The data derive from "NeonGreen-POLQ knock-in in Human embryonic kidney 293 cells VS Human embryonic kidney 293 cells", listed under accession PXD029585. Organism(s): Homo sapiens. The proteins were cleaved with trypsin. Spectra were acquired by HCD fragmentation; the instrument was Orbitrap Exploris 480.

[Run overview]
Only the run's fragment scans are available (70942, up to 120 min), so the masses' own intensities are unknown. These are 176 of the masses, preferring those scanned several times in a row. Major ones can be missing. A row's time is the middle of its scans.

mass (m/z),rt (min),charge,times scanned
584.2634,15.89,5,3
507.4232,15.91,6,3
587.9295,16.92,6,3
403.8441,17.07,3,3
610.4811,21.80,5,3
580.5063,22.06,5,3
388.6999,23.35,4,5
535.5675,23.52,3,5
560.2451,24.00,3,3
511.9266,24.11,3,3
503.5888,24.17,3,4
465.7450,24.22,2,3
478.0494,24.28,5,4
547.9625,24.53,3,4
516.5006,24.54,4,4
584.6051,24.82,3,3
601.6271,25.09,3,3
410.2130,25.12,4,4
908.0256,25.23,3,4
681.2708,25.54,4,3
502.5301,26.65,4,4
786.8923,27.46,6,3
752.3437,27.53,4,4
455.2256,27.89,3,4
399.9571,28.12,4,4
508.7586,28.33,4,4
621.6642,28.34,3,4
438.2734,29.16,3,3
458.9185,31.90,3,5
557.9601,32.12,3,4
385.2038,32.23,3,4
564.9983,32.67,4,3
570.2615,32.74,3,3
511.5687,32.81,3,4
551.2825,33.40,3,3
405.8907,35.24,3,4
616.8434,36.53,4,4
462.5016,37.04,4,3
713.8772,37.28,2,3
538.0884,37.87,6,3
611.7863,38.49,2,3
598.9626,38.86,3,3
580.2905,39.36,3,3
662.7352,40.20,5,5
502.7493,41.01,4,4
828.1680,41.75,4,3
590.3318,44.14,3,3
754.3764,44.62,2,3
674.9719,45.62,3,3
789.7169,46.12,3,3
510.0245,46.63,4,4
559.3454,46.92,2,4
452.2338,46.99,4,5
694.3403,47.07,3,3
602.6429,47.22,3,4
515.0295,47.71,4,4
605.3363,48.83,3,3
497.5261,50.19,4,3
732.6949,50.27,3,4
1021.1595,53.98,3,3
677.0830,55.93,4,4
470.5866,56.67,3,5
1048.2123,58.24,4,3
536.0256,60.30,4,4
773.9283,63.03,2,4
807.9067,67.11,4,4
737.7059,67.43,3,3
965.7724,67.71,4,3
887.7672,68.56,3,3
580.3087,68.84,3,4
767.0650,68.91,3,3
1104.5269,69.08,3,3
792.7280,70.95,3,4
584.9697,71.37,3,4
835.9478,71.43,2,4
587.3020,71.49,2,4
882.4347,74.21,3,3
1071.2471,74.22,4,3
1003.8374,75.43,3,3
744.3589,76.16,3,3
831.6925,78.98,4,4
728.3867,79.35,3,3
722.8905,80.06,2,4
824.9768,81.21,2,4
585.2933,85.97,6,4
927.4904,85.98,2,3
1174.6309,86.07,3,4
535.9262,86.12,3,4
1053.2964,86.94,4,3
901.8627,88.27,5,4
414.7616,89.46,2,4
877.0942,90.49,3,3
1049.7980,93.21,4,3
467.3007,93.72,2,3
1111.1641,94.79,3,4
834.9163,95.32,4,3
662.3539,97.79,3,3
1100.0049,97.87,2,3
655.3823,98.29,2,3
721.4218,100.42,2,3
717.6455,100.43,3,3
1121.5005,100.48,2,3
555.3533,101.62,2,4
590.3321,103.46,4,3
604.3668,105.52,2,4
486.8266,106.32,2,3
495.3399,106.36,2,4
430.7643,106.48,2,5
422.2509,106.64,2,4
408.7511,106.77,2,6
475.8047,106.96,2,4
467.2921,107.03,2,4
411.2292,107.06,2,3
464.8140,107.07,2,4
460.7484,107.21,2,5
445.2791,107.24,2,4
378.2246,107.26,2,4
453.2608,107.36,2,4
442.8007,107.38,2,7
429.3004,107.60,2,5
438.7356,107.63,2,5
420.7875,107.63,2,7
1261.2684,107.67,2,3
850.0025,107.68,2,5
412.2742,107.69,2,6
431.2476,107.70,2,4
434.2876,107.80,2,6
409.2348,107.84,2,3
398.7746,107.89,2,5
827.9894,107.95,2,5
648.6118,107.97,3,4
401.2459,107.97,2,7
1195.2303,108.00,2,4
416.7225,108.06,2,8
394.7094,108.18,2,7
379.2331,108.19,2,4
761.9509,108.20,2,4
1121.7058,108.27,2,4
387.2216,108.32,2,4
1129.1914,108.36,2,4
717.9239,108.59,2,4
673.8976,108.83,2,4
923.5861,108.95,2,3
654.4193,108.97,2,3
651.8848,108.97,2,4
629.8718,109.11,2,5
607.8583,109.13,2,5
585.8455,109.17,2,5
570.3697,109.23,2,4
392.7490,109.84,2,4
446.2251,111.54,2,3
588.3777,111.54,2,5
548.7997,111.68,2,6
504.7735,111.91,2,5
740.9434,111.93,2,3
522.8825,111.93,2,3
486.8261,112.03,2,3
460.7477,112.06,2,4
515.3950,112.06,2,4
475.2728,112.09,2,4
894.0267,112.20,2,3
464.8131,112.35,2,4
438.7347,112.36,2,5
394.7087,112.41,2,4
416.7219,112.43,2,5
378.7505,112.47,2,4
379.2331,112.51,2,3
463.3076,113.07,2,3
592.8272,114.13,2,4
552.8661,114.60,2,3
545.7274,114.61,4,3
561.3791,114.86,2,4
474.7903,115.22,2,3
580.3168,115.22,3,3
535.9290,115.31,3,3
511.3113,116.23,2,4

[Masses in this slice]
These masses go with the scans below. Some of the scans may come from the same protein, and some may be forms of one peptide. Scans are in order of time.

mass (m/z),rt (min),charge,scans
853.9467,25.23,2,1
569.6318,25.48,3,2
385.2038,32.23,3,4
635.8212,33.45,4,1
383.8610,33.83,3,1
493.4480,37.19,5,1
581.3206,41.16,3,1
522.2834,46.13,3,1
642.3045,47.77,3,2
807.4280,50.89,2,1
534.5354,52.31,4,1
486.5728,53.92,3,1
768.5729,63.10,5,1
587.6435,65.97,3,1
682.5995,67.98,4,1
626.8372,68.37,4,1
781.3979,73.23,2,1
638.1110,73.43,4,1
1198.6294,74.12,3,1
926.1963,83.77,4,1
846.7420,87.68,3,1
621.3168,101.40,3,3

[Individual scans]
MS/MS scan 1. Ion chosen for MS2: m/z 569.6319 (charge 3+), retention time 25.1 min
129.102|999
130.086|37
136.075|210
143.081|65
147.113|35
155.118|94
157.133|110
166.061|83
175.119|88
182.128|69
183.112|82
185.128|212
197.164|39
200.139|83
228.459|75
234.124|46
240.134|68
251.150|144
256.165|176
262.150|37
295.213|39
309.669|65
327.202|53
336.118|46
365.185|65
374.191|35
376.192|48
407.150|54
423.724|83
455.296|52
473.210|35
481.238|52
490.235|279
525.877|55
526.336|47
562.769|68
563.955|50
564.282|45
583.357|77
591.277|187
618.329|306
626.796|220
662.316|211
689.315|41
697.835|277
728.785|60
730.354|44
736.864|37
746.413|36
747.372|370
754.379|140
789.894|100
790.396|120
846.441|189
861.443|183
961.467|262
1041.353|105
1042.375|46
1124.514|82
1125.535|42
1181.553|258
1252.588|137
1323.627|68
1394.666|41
Candidate: KALAAAGYDVEKNNSR 0.99
Source protein: Histone H1.4 (H1-4, P10412) (or a close relative)
Annotated peaks:
* 175.119 = y1
* 262.150 = y2
* 376.192 = y3
* 490.235 = y4
* 618.329 = y5
* 309.669 = y5++
* 747.372 = y6
* 374.191 = y6++
* 846.441 = y7
* 423.724 = y7++
* 961.467 = y8
* 481.238 = y8++
* 562.769 = y9++
* 1181.553 = y10
* 591.277 = y10++
* 1252.588 = y11
* 626.796 = y11++
* 1323.627 = y12
* 662.316 = y12++
* 1394.666 = y13
* 697.835 = y13++
* 754.379 = y14++
* 789.894 = y15++
* 200.139 = b2
* 455.296 = b5
* 526.336 = b6
* 583.357 = b7
* 746.413 = b8
* 861.443 = b9
* 473.210 = y4-NH3
* 365.185 = y6-H2O++
* 689.315 = y13-NH3++
* 182.128 = b2-H2O
* 183.112 = b2-NH3
* 295.213 = b3-H2O
* 563.955 = precursor-NH3+++
* 143.081 = internal-AA
* 157.133 = internal-AL-CO
* 185.128 = internal-AL
* 256.165 = internal-ALA
* 327.202 = internal-ALAA
* 336.118 = internal-GYD
* 136.075 = immonium Y
* 790.396 = y15++ M+1

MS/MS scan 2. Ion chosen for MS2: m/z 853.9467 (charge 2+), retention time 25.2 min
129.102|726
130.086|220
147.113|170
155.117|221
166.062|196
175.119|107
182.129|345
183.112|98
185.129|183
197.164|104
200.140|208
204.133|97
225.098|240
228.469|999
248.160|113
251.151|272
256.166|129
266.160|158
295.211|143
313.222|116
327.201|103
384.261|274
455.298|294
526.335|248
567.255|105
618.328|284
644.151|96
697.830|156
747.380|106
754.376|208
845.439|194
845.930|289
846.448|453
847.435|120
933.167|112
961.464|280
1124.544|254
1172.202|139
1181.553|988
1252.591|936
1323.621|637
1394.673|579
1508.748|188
Same neutral mass as scan 1, at another charge and at about the same time. Shared peaks include that scan's y7, y8, y10, y11, y12, y13, y13++ and y14++.
Candidate: KALAAAGYDVEKNNSR 0.99
Source protein: Histone H1.4 (H1-4, P10412) (or a close relative)
Annotated peaks:
* 175.119 = y1
* 618.328 = y5
* 747.380 = y6
* 846.448 = y7
* 961.464 = y8
* 1124.544 = y9
* 1181.553 = y10
* 1252.591 = y11
* 1323.621 = y12
* 1394.673 = y13
* 697.830 = y13++
* 754.376 = y14++
* 200.140 = b2
* 313.222 = b3
* 384.261 = b4
* 455.298 = b5
* 526.335 = b6
* 182.129 = b2-H2O
* 183.112 = b2-NH3
* 295.211 = b3-H2O
* 845.439 = precursor-NH3++
* 185.129 = internal-AL
* 256.166 = internal-ALA
* 327.201 = internal-ALAA

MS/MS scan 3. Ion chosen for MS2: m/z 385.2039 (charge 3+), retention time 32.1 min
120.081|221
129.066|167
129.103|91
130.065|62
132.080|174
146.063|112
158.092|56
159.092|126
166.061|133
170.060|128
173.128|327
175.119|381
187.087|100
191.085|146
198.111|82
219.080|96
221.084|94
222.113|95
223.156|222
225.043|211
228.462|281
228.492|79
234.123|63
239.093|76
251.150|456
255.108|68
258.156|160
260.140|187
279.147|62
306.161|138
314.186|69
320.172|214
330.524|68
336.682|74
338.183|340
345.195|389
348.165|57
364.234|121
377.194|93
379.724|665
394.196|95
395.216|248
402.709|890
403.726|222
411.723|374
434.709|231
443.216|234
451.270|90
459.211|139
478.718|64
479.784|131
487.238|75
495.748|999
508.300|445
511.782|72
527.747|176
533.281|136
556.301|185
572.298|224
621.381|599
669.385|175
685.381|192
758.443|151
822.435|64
Candidate: MSIHLIHM[Oxidation]R 0.80; else something else 0.20
Source protein: HIG1 domain family member 1A, mitochondrial (HIGD1A, Q9Y241) (or a close relative), if the peptide is right
Annotated peaks:
* 175.119 = y1
* 459.211 = y3
* 572.298 = y4
* 685.381 = y5
* 822.435 = y6
* 411.723 = y6++
* 511.782 = y8++
* 219.080 = b2
* 158.092 = y1-NH3
* 258.156 = y2-CH4SO
* 395.216 = y3-CH4SO
* 508.300 = y4-CH4SO
* 621.381 = y5-CH4SO
* 758.443 = y6-CH4SO
* 379.724 = y6-CH4SO++
* 479.784 = y8-CH4SO++
* 191.085 = a2

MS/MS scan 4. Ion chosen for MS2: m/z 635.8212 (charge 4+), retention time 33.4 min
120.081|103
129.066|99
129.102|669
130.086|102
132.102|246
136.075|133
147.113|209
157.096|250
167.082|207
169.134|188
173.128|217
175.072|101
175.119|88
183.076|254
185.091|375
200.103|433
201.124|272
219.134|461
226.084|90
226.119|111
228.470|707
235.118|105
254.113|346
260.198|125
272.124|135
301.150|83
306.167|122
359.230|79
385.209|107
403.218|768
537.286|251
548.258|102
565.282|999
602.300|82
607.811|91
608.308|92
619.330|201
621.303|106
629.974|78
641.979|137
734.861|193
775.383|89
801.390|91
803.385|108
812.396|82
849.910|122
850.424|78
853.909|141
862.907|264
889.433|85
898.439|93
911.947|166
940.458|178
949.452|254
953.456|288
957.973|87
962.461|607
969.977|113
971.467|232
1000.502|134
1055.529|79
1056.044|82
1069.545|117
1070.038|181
Candidate: AQTQSPHLHPHPHPSTSTPVPSSI 0.90
Source protein: Homeobox protein Hox-A4 (HOXA4, Q00056)
Annotated peaks:
* 132.102 = y1
* 219.134 = y2
* 306.167 = y3
* 403.218 = y4
* 200.103 = b2
* 301.150 = b3
* 1000.502 = b9
* 734.861 = b13++
* 971.467 = b18++
* 201.124 = y2-H2O
* 385.209 = y4-H2O
* 183.076 = b2-NH3
* 911.947 = b17-H2O++
* 962.461 = b18-H2O++
* 254.113 = internal-PSS-H2O
* 272.124 = internal-PSS

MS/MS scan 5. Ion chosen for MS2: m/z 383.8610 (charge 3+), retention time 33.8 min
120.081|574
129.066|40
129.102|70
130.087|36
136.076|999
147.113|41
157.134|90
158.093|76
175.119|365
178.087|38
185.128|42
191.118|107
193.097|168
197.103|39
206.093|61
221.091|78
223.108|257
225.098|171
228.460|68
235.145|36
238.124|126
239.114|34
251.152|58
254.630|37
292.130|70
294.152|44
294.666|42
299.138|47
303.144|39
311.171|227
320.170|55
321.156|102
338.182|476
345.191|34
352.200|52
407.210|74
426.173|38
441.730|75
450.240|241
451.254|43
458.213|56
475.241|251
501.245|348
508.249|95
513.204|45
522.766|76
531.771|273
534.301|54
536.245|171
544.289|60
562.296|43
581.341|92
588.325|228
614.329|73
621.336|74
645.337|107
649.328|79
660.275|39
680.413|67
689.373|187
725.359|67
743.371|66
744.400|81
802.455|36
Candidate: QQMILEEMK 0.45; else something else 0.55
Source protein: Bromodomain adjacent to zinc finger domain protein 2A (BAZ2A, Q9UIF9), if the peptide is right
Annotated peaks:
* 147.113 = y1
* 536.245 = y4
* 649.328 = y5
* 501.245 = b4
* 614.329 = b5
* 743.371 = b6
* 129.102 = y1-H2O
* 130.087 = y1-NH3
* 744.400 = y6-H2O
* 239.114 = b2-H2O
* 725.359 = b6-H2O
Further peaks fit a co-eluting peptide: AFSHSSNLTLHYR, 4+, precursor 383.95. Ions: y1 175.119, y2 338.182, y3 475.241, y4 588.325, y5 689.373, y6 802.455

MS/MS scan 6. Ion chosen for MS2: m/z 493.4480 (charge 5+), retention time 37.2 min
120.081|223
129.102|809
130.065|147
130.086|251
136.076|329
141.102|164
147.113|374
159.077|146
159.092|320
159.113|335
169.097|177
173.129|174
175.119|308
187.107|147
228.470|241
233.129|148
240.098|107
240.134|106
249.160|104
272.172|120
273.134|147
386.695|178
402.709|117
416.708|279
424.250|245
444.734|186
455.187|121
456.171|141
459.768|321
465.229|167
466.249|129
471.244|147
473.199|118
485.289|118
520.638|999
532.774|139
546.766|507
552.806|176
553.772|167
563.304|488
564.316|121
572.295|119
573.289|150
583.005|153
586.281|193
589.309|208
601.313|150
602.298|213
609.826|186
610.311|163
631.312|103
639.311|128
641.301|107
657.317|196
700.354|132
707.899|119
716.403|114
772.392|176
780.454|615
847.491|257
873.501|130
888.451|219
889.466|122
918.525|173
Candidate: HSLPHPYPYPAPAYTAHPPGHR 0.90
Source protein: Lysine-specific demethylase 6B (KDM6B, O15054)
Annotated peaks:
* 175.119 = y1
* 466.249 = y4
* 563.304 = y5
* 700.354 = y6
* 553.772 = y10++
* 602.298 = y11++
* 631.312 = y17+++
* 572.295 = b5
* 416.708 = b7++
* 465.229 = b8++
* 546.766 = b9++
* 586.281 = b10-H2O++
* 240.134 = internal-APA
* 641.301 = internal-PAYTAH
* 136.076 = immonium Y
Further peaks fit a co-eluting peptide: QQTDIAVNWAGGLHHAKK, 4+, precursor 494.26. Ions: y1 147.113, b4 473.199, b6 657.317, y8 847.491, y9 918.525

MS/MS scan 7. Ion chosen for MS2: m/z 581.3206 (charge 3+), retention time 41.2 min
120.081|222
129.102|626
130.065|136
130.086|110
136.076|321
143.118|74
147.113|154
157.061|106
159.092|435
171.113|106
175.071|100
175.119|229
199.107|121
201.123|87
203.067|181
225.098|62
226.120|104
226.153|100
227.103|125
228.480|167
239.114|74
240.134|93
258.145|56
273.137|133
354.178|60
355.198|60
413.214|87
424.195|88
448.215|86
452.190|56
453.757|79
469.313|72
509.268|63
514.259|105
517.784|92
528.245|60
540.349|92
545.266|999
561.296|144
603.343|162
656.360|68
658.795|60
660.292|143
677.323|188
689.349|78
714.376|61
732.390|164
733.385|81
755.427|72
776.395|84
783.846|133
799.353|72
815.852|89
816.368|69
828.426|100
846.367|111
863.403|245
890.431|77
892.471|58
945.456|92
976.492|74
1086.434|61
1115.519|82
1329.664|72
Candidate: KNLLAQENVETQNLK 0.90
Source protein: Afadin- and alpha-actinin-binding protein (SSX2IP, Q9Y2D8)
Annotated peaks:
* 147.113 = y1
* 603.343 = y5
* 732.390 = y6
* 469.313 = b4
* 540.349 = b5
* 129.102 = y1-H2O
* 130.086 = y1-NH3
* 714.376 = y6-H2O
* 226.120 = b2-NH3
* 226.153 = b4-H2O++
* 561.296 = b10-H2O++
Further peaks fit a co-eluting peptide: SDIPEKPKTPQQLWYTHEK, 4+, precursor 582.05. Ions: b2 203.067, y3 413.214, y4 514.259, y5 677.323, y6 863.403, y7 976.492, y10 1329.664

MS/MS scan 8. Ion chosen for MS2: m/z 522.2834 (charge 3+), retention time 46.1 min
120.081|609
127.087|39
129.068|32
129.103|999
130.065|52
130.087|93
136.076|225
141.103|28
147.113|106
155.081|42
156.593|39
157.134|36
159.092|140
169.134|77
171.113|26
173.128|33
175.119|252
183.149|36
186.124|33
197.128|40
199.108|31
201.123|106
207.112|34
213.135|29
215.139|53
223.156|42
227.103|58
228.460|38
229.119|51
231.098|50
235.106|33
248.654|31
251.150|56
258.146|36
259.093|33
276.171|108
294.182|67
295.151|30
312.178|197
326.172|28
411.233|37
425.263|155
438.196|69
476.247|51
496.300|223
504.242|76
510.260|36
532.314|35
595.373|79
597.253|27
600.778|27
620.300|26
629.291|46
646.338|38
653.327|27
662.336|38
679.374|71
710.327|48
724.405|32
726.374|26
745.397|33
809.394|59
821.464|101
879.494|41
Candidate: LKEEWSLFKEQK 0.99
Source protein: Afadin- and alpha-actinin-binding protein (SSX2IP, Q9Y2D8)
Annotated peaks:
* 147.113 = y1
* 532.314 = y4
* 679.374 = y5
* 879.494 = y7
* 662.336 = y10++
* 726.374 = y11++
* 129.103 = y1-H2O
* 130.087 = y1-NH3
* 258.146 = y2-NH3
* 653.327 = y10-H2O++
* 120.081 = immonium F
* 159.092 = immonium W

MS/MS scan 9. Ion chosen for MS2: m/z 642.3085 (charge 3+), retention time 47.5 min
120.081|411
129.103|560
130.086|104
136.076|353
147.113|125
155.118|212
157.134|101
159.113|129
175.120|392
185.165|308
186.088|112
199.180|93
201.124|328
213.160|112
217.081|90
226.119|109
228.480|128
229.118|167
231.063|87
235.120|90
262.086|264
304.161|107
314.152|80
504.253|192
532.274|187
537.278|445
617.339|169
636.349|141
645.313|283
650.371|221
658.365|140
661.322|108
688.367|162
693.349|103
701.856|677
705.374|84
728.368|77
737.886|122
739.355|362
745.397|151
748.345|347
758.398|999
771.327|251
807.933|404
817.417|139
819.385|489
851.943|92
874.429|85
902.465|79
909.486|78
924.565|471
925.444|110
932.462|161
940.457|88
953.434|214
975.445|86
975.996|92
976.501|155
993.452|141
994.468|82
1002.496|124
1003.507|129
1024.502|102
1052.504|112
Candidate: VESGDKETFIASEVEER 0.99
Source protein: Lysine-specific demethylase 6B (KDM6B, O15054)
Annotated peaks:
* 175.120 = y1
* 304.161 = y2
* 532.274 = y4
* 661.322 = y5
* 748.345 = y6
* 819.385 = y7
* 932.462 = y8
* 229.118 = b2
* 993.452 = b9
* 975.445 = b9-H2O
* 201.124 = a2
* 120.081 = immonium F

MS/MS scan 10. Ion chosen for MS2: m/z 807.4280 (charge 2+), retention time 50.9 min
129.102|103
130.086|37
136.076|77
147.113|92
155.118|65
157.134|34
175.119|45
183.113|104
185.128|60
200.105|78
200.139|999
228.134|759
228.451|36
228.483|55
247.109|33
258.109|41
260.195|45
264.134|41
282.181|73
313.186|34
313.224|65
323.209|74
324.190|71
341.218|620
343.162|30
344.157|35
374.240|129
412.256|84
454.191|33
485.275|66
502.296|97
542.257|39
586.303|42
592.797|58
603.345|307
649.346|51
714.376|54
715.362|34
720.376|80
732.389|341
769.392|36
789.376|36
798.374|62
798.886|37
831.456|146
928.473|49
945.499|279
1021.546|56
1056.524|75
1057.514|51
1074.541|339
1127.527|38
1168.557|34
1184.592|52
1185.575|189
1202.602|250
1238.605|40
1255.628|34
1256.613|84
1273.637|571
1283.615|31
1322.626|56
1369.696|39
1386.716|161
Relative to scan 7, the neutral mass is about 128.10 Da lighter. Shared peaks include that scan's y1, y5 and y6. Shifted by that mass: scan 7's b4 to 341.218 (b3 here), b5 to 412.256 (b4 here).
Candidate: NLLAQENVETQNLK 0.99
Source protein: Afadin- and alpha-actinin-binding protein (SSX2IP, Q9Y2D8)
Annotated peaks:
* 147.113 = y1
* 260.195 = y2
* 374.240 = y3
* 502.296 = y4
* 603.345 = y5
* 732.389 = y6
* 831.456 = y7
* 945.499 = y8
* 1074.541 = y9
* 1202.602 = y10
* 1273.637 = y11
* 1386.716 = y12
* 228.134 = b2
* 341.218 = b3
* 412.256 = b4
* 129.102 = y1-H2O
* 130.086 = y1-NH3
* 485.275 = y4-NH3
* 714.376 = y6-H2O
* 715.362 = y6-NH3
* 928.473 = y8-NH3
* 1056.524 = y9-H2O
* 1057.514 = y9-NH3
* 1184.592 = y10-H2O
* 1185.575 = y10-NH3
* 592.797 = y10-H2O++
* 1255.628 = y11-H2O
* 1256.613 = y11-NH3
* 1369.696 = y12-NH3
* 323.209 = b3-H2O
* 324.190 = b3-NH3
* 200.139 = a2
* 313.224 = a3
* 157.134 = internal-LA-CO
* 185.128 = internal-LA
* 258.109 = internal-QE
* 313.186 = internal-LAQ
* 343.162 = internal-ENV
* 344.157 = internal-TQN

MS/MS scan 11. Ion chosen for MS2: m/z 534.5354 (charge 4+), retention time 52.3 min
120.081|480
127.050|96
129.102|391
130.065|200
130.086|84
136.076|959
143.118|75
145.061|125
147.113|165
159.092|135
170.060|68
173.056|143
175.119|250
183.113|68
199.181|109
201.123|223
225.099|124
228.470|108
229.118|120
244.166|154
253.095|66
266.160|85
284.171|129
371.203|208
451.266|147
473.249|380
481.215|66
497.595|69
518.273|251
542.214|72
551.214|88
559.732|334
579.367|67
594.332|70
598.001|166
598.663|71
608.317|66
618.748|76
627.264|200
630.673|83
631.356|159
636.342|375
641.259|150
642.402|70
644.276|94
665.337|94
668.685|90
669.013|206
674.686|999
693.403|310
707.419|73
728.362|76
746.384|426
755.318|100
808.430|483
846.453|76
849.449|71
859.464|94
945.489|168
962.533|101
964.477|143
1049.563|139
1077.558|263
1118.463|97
Candidate: IDDTIRYLSLHDNKYIR 0.99
Source protein: WD repeat-containing protein 82 (WDR82, Q6UXN9)
Annotated peaks:
* 175.119 = y1
* 451.266 = y3
* 579.367 = y4
* 693.403 = y5
* 808.430 = y6
* 945.489 = y7
* 473.249 = y7++
* 598.001 = y14+++
* 636.342 = y15+++
* 674.686 = y16+++
* 229.118 = b2
* 1077.558 = b9
* 201.123 = a2
* 1049.563 = a9
* 225.099 = internal-HD-CO
* 253.095 = internal-HD
* 136.076 = immonium Y

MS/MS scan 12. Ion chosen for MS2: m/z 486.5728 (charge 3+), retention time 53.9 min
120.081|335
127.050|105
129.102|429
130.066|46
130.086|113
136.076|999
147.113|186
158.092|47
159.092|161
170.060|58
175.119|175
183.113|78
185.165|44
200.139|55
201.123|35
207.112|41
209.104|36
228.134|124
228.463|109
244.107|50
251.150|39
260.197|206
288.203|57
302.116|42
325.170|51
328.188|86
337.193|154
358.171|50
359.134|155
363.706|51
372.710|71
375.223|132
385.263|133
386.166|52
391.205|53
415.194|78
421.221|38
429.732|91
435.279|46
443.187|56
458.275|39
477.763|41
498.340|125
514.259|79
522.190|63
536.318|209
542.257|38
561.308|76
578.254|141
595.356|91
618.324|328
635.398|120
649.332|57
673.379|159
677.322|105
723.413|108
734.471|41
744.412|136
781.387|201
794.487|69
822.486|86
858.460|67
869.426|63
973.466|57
Candidate: no reliable match
A peptide near this m/z would explain some peaks: LRDPLQVHLPLR, 3+, precursor 486.30. Ions: y1 175.119, y2 288.203, y4 498.340, b5 595.356, y5 635.398, b6 723.413, y6 734.471, b7 822.486

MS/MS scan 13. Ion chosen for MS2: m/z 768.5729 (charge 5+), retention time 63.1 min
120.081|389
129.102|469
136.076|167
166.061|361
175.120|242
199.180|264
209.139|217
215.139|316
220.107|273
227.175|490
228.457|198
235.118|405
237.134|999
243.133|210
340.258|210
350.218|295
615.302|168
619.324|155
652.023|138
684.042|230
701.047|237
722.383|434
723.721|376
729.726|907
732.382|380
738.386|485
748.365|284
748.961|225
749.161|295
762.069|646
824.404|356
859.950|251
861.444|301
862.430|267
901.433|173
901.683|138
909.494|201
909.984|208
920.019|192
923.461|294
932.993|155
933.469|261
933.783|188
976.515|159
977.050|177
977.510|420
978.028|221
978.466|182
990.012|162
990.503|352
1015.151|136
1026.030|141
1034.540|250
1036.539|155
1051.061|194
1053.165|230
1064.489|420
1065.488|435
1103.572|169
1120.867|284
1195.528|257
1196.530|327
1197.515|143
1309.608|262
Candidate: VHLEGFNDEDVISRQDHEQETEKLELEIQQCK 0.90
Source protein: Afadin- and alpha-actinin-binding protein (SSX2IP, Q9Y2D8)
Annotated peaks:
* 619.324 = y5
* 748.365 = y6
* 861.444 = y7
* 990.503 = y8
* 1103.572 = y9
* 859.950 = y14++
* 824.404 = y20+++
* 933.469 = y23+++
* 1120.867 = y28+++
* 237.134 = b2
* 350.218 = b3
* 129.102 = y1-H2O
* 722.383 = y12-H2O++
* 209.139 = a2
* 120.081 = immonium F

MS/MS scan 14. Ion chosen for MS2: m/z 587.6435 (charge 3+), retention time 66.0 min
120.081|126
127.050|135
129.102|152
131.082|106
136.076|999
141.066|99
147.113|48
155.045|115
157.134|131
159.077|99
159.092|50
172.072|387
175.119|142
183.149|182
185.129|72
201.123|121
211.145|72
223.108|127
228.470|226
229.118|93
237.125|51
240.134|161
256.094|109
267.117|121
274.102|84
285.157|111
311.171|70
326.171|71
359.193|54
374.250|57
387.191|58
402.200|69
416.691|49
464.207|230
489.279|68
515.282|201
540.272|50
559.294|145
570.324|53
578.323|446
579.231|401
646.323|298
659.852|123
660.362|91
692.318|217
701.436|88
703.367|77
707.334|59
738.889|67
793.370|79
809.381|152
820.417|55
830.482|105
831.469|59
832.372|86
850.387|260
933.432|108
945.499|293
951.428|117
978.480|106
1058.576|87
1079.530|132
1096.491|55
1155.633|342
Candidate: GNLASYPIDELVDRAK 0.99
Source protein: Threonylcarbamoyladenosine tRNA methylthiotransferase (CDKAL1, Q5VV42)
Annotated peaks:
* 147.113 = y1
* 374.250 = y3
* 489.279 = y4
* 701.436 = y6
* 830.482 = y7
* 945.499 = y8
* 1058.576 = y9
* 1155.633 = y10
* 578.323 = y10++
* 659.852 = y11++
* 703.367 = y12++
* 738.889 = y13++
* 172.072 = b2
* 285.157 = b3
* 129.102 = y1-H2O
* 201.123 = y2-NH3
* 155.045 = b2-NH3
* 326.171 = internal-PID
* 136.076 = immonium Y
Further peaks fit a co-eluting peptide: KGTDIMYTGTLDCWR, 3+, precursor 587.28. Ions: y1 175.119, b4 402.200, y3 464.207, b5 515.282, y4 579.231, b6 646.323, y5 692.318, y6 793.370, b7 809.381, y7 850.387

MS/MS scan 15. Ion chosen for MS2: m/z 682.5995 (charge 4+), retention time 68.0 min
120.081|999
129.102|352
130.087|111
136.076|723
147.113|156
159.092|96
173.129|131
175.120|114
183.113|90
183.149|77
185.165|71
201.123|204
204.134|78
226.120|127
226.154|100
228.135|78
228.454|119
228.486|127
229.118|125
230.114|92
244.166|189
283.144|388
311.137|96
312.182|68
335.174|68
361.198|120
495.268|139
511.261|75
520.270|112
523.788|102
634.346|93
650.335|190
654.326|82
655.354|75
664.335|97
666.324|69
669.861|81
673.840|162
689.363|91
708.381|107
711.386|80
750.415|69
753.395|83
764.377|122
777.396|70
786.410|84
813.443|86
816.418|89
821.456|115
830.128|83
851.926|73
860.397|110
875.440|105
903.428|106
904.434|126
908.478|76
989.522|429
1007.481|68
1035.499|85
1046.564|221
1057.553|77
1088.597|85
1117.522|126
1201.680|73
Candidate: FYVAHNQFYEQVLVPKNPAFMGK 0.99
Source protein: Threonylcarbamoyladenosine tRNA methylthiotransferase (CDKAL1, Q5VV42)
Annotated peaks:
* 147.113 = y1
* 204.134 = y2
* 335.174 = y3
* 650.335 = y6
* 764.377 = y7
* 989.522 = y9
* 495.268 = y9++
* 1088.597 = y10
* 1201.680 = y11
* 311.137 = b2
* 860.397 = b7
* 1007.481 = b8
* 129.102 = y1-H2O
* 130.087 = y1-NH3
* 875.440 = y8-NH3
* 283.144 = a2
* 226.154 = internal-PK
* 228.135 = internal-QV
* 655.354 = internal-PKNPAF
* 120.081 = immonium F
* 136.076 = immonium Y

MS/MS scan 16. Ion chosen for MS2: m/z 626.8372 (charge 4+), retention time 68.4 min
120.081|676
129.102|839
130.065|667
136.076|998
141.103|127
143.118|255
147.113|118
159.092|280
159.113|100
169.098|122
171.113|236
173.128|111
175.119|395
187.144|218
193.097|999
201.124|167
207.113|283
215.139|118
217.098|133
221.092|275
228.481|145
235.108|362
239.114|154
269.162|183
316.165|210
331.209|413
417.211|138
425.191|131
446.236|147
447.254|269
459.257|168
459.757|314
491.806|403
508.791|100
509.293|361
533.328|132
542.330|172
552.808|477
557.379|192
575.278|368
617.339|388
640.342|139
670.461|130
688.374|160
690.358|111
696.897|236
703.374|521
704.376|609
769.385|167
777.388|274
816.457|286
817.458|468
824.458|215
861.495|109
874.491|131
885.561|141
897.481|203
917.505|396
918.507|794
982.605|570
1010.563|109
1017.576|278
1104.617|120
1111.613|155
Candidate: GYIWTHVGPTPAITIKESVANHL 0.90
Source protein: GATA zinc finger domain-containing protein 1 (GATAD1, Q8WUU5)
Annotated peaks:
* 269.162 = y2
* 640.342 = y6
* 769.385 = y7
* 897.481 = y8
* 1010.563 = y9
* 1111.613 = y10
* 696.897 = y13++
* 824.458 = y16++
* 221.092 = b2
* 316.165 = b3-H2O
* 193.097 = a2
* 425.191 = internal-WTH
* 136.076 = immonium Y
* 159.092 = immonium W

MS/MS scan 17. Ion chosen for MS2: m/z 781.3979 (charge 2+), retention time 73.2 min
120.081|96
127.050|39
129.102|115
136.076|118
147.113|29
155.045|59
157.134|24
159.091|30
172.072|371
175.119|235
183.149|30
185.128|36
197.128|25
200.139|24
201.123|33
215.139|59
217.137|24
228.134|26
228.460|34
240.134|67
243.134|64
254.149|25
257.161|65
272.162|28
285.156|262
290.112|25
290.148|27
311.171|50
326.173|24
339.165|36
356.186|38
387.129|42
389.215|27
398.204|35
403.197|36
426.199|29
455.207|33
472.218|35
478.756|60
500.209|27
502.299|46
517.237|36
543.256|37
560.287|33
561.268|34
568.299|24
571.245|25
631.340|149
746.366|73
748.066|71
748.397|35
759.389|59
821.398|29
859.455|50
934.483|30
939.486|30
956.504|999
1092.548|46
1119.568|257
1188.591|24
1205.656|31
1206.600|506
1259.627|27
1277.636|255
Compared with scan 14, this peptide measures about 199.13 Da lighter. Shared peaks include that scan's b2 and b3. Shifted by that mass: scan 14's y3 to 175.119 (y1 here), y4 to 290.148 (y2 here), y6 to 502.299 (y4 here), y7 to 631.340 (y5 here), y8 to 746.366 (y6 here).
Candidate: GNLASYPIDELVDR 0.99
Source protein: Threonylcarbamoyladenosine tRNA methylthiotransferase (CDKAL1, Q5VV42)
Annotated peaks:
* 175.119 = y1
* 290.148 = y2
* 389.215 = y3
* 502.299 = y4
* 631.340 = y5
* 746.366 = y6
* 859.455 = y7
* 956.504 = y8
* 478.756 = y8++
* 1119.568 = y9
* 560.287 = y9++
* 1206.600 = y10
* 1277.636 = y11
* 172.072 = b2
* 285.156 = b3
* 939.486 = y8-NH3
* 1188.591 = y10-H2O
* 1259.627 = y11-H2O
* 155.045 = b2-NH3
* 339.165 = b4-NH3
* 426.199 = b5-NH3
* 257.161 = a3
* 157.134 = internal-LA-CO
* 185.128 = internal-LA
* 200.139 = internal-NL-CO
* 215.139 = internal-EL-CO
* 228.134 = internal-NL
* 243.134 = internal-EL
* 254.149 = internal-LAS-H2O
* 272.162 = internal-LAS
* 326.173 = internal-PID
* 568.299 = internal-PIDEL
* 136.076 = immonium Y

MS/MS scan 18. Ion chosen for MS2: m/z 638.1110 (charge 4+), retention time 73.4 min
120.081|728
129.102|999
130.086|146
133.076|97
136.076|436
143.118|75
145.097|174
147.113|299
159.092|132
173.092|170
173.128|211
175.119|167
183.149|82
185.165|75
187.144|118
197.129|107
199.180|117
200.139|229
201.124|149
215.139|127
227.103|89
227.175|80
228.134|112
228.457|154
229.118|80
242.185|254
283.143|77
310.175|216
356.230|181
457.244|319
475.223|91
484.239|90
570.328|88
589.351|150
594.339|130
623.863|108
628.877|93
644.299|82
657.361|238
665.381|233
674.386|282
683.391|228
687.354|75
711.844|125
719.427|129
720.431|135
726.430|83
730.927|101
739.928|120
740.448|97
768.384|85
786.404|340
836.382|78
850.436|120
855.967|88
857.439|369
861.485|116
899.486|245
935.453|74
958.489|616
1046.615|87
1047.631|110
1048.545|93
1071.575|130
Candidate: LKNPIKAPESVSTIITAESIFYK 0.99
Source protein: GATA zinc finger domain-containing protein 1 (GATAD1, Q8WUU5)
Annotated peaks:
* 147.113 = y1
* 310.175 = y2
* 457.244 = y3
* 570.328 = y4
* 657.361 = y5
* 786.404 = y6
* 857.439 = y7
* 958.489 = y8
* 1071.575 = y9
* 242.185 = b2
* 356.230 = b3
* 589.351 = b11++
* 683.391 = b13++
* 739.928 = b14++
* 129.102 = y1-H2O
* 130.086 = y1-NH3
* 623.863 = b12-H2O++
* 674.386 = b13-H2O++
* 730.927 = b14-H2O++
* 145.097 = internal-TA-CO
* 173.092 = internal-TA
* 173.128 = internal-SI-CO
* 187.144 = internal-TI-CO
* 197.129 = internal-TI-H2O
* 199.180 = internal-II-CO
* 200.139 = internal-KA
* 201.124 = internal-SI
* 215.139 = internal-TI
* 227.103 = internal-PE
* 227.175 = internal-II
* 120.081 = immonium F
* 136.076 = immonium Y

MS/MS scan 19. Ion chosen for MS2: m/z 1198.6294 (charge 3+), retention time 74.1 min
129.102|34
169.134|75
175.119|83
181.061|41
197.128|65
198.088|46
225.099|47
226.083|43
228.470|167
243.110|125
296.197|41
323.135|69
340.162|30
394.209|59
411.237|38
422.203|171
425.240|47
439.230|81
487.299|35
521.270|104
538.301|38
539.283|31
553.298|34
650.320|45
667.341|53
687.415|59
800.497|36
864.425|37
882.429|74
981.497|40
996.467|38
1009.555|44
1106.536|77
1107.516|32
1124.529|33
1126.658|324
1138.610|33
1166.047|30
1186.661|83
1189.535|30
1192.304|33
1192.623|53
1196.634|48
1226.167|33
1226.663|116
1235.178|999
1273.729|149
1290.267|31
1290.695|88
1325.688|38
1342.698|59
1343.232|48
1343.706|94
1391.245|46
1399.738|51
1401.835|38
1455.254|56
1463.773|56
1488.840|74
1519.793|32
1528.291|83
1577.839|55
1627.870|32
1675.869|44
Candidate: QNPVVEQNSQPPSGLSSNQLSKFPTQISLAQLR as its M+1 isotope 0.98
Source protein: Transcription intermediary factor 1-alpha (TRIM24, O15164)
Annotated peaks:
* 175.119 = y1
* 487.299 = y4
* 687.415 = y6
* 800.497 = y7
* 1126.658 = y10
* 1273.729 = y11
* 1401.835 = y12
* 1488.840 = y13
* 1009.555 = y18++
* 1186.661 = y22++
* 1235.178 = y23++
* 1399.738 = y26++
* 1463.773 = y27++
* 1528.291 = y28++
* 1577.839 = y29++
* 1675.869 = y31++
* 243.110 = b2
* 340.162 = b3
* 439.230 = b4
* 538.301 = b5
* 667.341 = b6
* 996.467 = b9
* 1124.529 = b10
* 1226.167 = y23-H2O++
* 1226.663 = y23-NH3++
* 1290.695 = y24-NH3++
* 1391.245 = y26-NH3++
* 1455.254 = y27-NH3++
* 1519.793 = y28-NH3++
* 225.099 = b2-H2O
* 226.083 = b2-NH3
* 323.135 = b3-NH3
* 422.203 = b4-NH3
* 521.270 = b5-NH3
* 650.320 = b6-NH3
* 1106.536 = b10-H2O
* 1107.516 = b10-NH3
* 411.237 = a4
* 1192.304 = precursor-H2O+++
* 1192.623 = precursor-NH3+++
* 169.134 = internal-PV-CO
* 197.128 = internal-PV
* 296.197 = internal-PVV
* 425.240 = internal-PVVE
* 539.283 = internal-PPSGLS
* 553.298 = internal-PVVEQ

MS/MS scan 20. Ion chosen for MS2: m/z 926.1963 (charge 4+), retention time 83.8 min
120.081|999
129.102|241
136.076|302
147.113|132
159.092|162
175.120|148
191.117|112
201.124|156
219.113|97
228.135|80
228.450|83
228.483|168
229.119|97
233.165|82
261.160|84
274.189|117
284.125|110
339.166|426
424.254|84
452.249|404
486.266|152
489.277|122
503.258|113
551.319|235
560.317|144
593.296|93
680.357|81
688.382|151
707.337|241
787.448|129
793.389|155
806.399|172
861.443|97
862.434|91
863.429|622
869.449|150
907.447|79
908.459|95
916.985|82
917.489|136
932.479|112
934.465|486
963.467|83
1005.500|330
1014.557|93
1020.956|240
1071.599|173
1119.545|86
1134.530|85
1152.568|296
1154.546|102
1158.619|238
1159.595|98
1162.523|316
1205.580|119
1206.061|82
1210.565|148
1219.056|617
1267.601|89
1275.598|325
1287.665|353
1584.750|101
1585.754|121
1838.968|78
Candidate: SPNCQGLM[Oxidation]HLQGKPVCSFD[Dehydrated]PEGLIFAAGVNSEMVK 0.10; else SPNCQGLM[Oxidation]HLQGKPVCS[Dehydrated]FDPEGLIFAAGVNSEMVK 0.10; else S[Dehydrated]PNCQGLM[Oxidation]HLQGKPVCSFDPEGLIFAAGVNSEMVK 0.10; else something else 0.70
The site of the modification is ambiguous.
Source protein: WD repeat-containing protein 82 (WDR82, Q6UXN9), if the peptide is right
Annotated peaks (first sequence):
* 147.113 = y1
* 593.296 = y5
* 707.337 = y6
* 806.399 = y7
* 863.429 = y8
* 934.465 = y9
* 1005.500 = y10
* 503.258 = y10++
* 1152.568 = y11
* 1205.580 = y34+++
* 1020.956 = b19++
* 1162.523 = b22++
* 1219.056 = b23++
* 1275.598 = b24++
* 129.102 = y1-H2O
* 191.117 = internal-FA-CO
* 219.113 = internal-FA
* 228.135 = internal-AGV
* 233.165 = internal-IF-CO
* 261.160 = internal-IF
* 284.125 = internal-PEG
* 120.081 = immonium F

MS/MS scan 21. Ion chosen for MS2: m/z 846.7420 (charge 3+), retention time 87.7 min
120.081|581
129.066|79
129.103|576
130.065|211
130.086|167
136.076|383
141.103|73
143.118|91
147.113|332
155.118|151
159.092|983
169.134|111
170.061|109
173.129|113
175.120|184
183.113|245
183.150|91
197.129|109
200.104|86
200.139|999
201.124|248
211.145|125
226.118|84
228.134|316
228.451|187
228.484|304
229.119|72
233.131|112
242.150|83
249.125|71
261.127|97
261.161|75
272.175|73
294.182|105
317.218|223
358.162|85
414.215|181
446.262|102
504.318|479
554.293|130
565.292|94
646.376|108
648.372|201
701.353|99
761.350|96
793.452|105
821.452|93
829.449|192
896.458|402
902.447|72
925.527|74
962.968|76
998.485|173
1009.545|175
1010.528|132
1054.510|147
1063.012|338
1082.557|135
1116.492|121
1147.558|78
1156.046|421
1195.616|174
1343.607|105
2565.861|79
Candidate: NLWEANDRNETWLCFTVEGIK 0.99
Source protein: DNA dC->dU-editing enzyme APOBEC-3C (APOBEC3C, Q9NRW3)
Annotated peaks:
* 147.113 = y1
* 317.218 = y3
* 446.262 = y4
* 646.376 = y6
* 793.452 = y7
* 896.458 = y8
* 1009.545 = y9
* 1195.616 = y10
* 962.968 = y16++
* 998.485 = y17++
* 1063.012 = y18++
* 1156.046 = y19++
* 228.134 = b2
* 414.215 = b3
* 1343.607 = b11
* 129.103 = y1-H2O
* 130.086 = y1-NH3
* 1054.510 = y18-NH3++
* 200.139 = a2
* 173.129 = internal-TV-CO
* 183.113 = internal-TV-H2O
* 201.124 = internal-TV
* 229.119 = internal-VE
* 249.125 = internal-FT
* 120.081 = immonium F
* 159.092 = immonium W

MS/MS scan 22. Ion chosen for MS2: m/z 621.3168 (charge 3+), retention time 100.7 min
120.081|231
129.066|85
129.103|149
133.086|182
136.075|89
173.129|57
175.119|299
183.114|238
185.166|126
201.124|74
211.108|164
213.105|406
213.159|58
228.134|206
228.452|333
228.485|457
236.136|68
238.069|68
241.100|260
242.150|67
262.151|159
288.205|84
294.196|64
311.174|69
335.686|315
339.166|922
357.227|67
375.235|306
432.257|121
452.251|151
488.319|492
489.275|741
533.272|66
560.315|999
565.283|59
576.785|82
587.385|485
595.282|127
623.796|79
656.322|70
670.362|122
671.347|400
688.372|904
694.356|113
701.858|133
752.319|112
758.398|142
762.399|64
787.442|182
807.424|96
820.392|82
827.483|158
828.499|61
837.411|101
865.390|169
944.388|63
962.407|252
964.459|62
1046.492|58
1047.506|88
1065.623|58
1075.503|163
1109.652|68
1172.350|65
Candidate: SVSSPATASMRPCPLSIR as its M+2 isotope 0.25; else something else 0.75
Source protein: Isoform 2 of Tissue-type plasminogen activator (PLAT, P00750-2), if the peptide is right
Annotated peaks:
* 175.119 = y1
* 288.205 = y2
* 375.235 = y3
* 488.319 = y4
* 688.372 = y6
* 701.858 = y13++
* 837.411 = y16++
* 1075.503 = b11
* 357.227 = y3-H2O
* 670.362 = y6-H2O
* 671.347 = y6-NH3
* 335.686 = y6-H2O++

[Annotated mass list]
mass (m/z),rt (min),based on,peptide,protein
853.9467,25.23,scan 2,KALAAAGYDVEKNNSR,H1-4 (or a close relative)
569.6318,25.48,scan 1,KALAAAGYDVEKNNSR,H1-4 (or a close relative)
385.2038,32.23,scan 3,MSIHLIHM[Oxidation]R (uncertain),"HIGD1A (or a close relative), if the peptide is right"
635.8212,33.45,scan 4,AQTQSPHLHPHPHPSTSTPVPSSI,HOXA4
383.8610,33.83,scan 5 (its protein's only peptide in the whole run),QQMILEEMK (only a guess),"BAZ2A, if the peptide is right (rests on one peptide)"
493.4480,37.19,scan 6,HSLPHPYPYPAPAYTAHPPGHR,KDM6B
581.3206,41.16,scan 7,KNLLAQENVETQNLK,SSX2IP
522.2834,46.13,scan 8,LKEEWSLFKEQK,SSX2IP
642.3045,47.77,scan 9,VESGDKETFIASEVEER,KDM6B
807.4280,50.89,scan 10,NLLAQENVETQNLK,SSX2IP
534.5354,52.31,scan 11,IDDTIRYLSLHDNKYIR,WDR82
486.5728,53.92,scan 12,unknown,-
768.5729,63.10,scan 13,VHLEGFNDEDVISRQDHEQETEKLELEIQQCK,SSX2IP
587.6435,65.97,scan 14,GNLASYPIDELVDRAK,CDKAL1
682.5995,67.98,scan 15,FYVAHNQFYEQVLVPKNPAFMGK,CDKAL1
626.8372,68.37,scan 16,GYIWTHVGPTPAITIKESVANHL,GATAD1
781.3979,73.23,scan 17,GNLASYPIDELVDR,CDKAL1
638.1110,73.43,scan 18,LKNPIKAPESVSTIITAESIFYK,GATAD1
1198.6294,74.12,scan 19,QNPVVEQNSQPPSGLSSNQLSKFPTQISLAQLR as its M+1 isotope,TRIM24
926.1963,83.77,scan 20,SPNCQGLM[Oxidation]HLQGKPVCSFD[Dehydrated]PEGLIFAAGVNSEMVK (only a guess),"WDR82, if the peptide is right"
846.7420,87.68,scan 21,NLWEANDRNETWLCFTVEGIK,APOBEC3C
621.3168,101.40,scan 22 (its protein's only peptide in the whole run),SVSSPATASMRPCPLSIR as its M+2 isotope (only a guess),"PLAT, if the peptide is right (rests on one peptide)"

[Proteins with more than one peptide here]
- Scans 6 and 9: 2 peptides of Lysine-specific demethylase 6B (KDM6B, O15054). These scans cover residues 307-328 and 1110-1126 of its 1643 residues.
- Scans 7, 8, 10 and 13: 4 peptides of Afadin- and alpha-actinin-binding protein (SSX2IP, Q9Y2D8). These scans cover residues 112-126, 363-394 and 432-443 of its 614 residues.
- Scans 14, 15 and 17: 3 peptides of Threonylcarbamoyladenosine tRNA methylthiotransferase (CDKAL1, Q5VV42). These scans cover residues 228-243 and 451-473 of its 579 residues.
- Scans 16 and 18: 2 peptides of GATA zinc finger domain-containing protein 1 (GATAD1, Q8WUU5). These scans cover residues 123-145 and 247-269 of its 269 residues.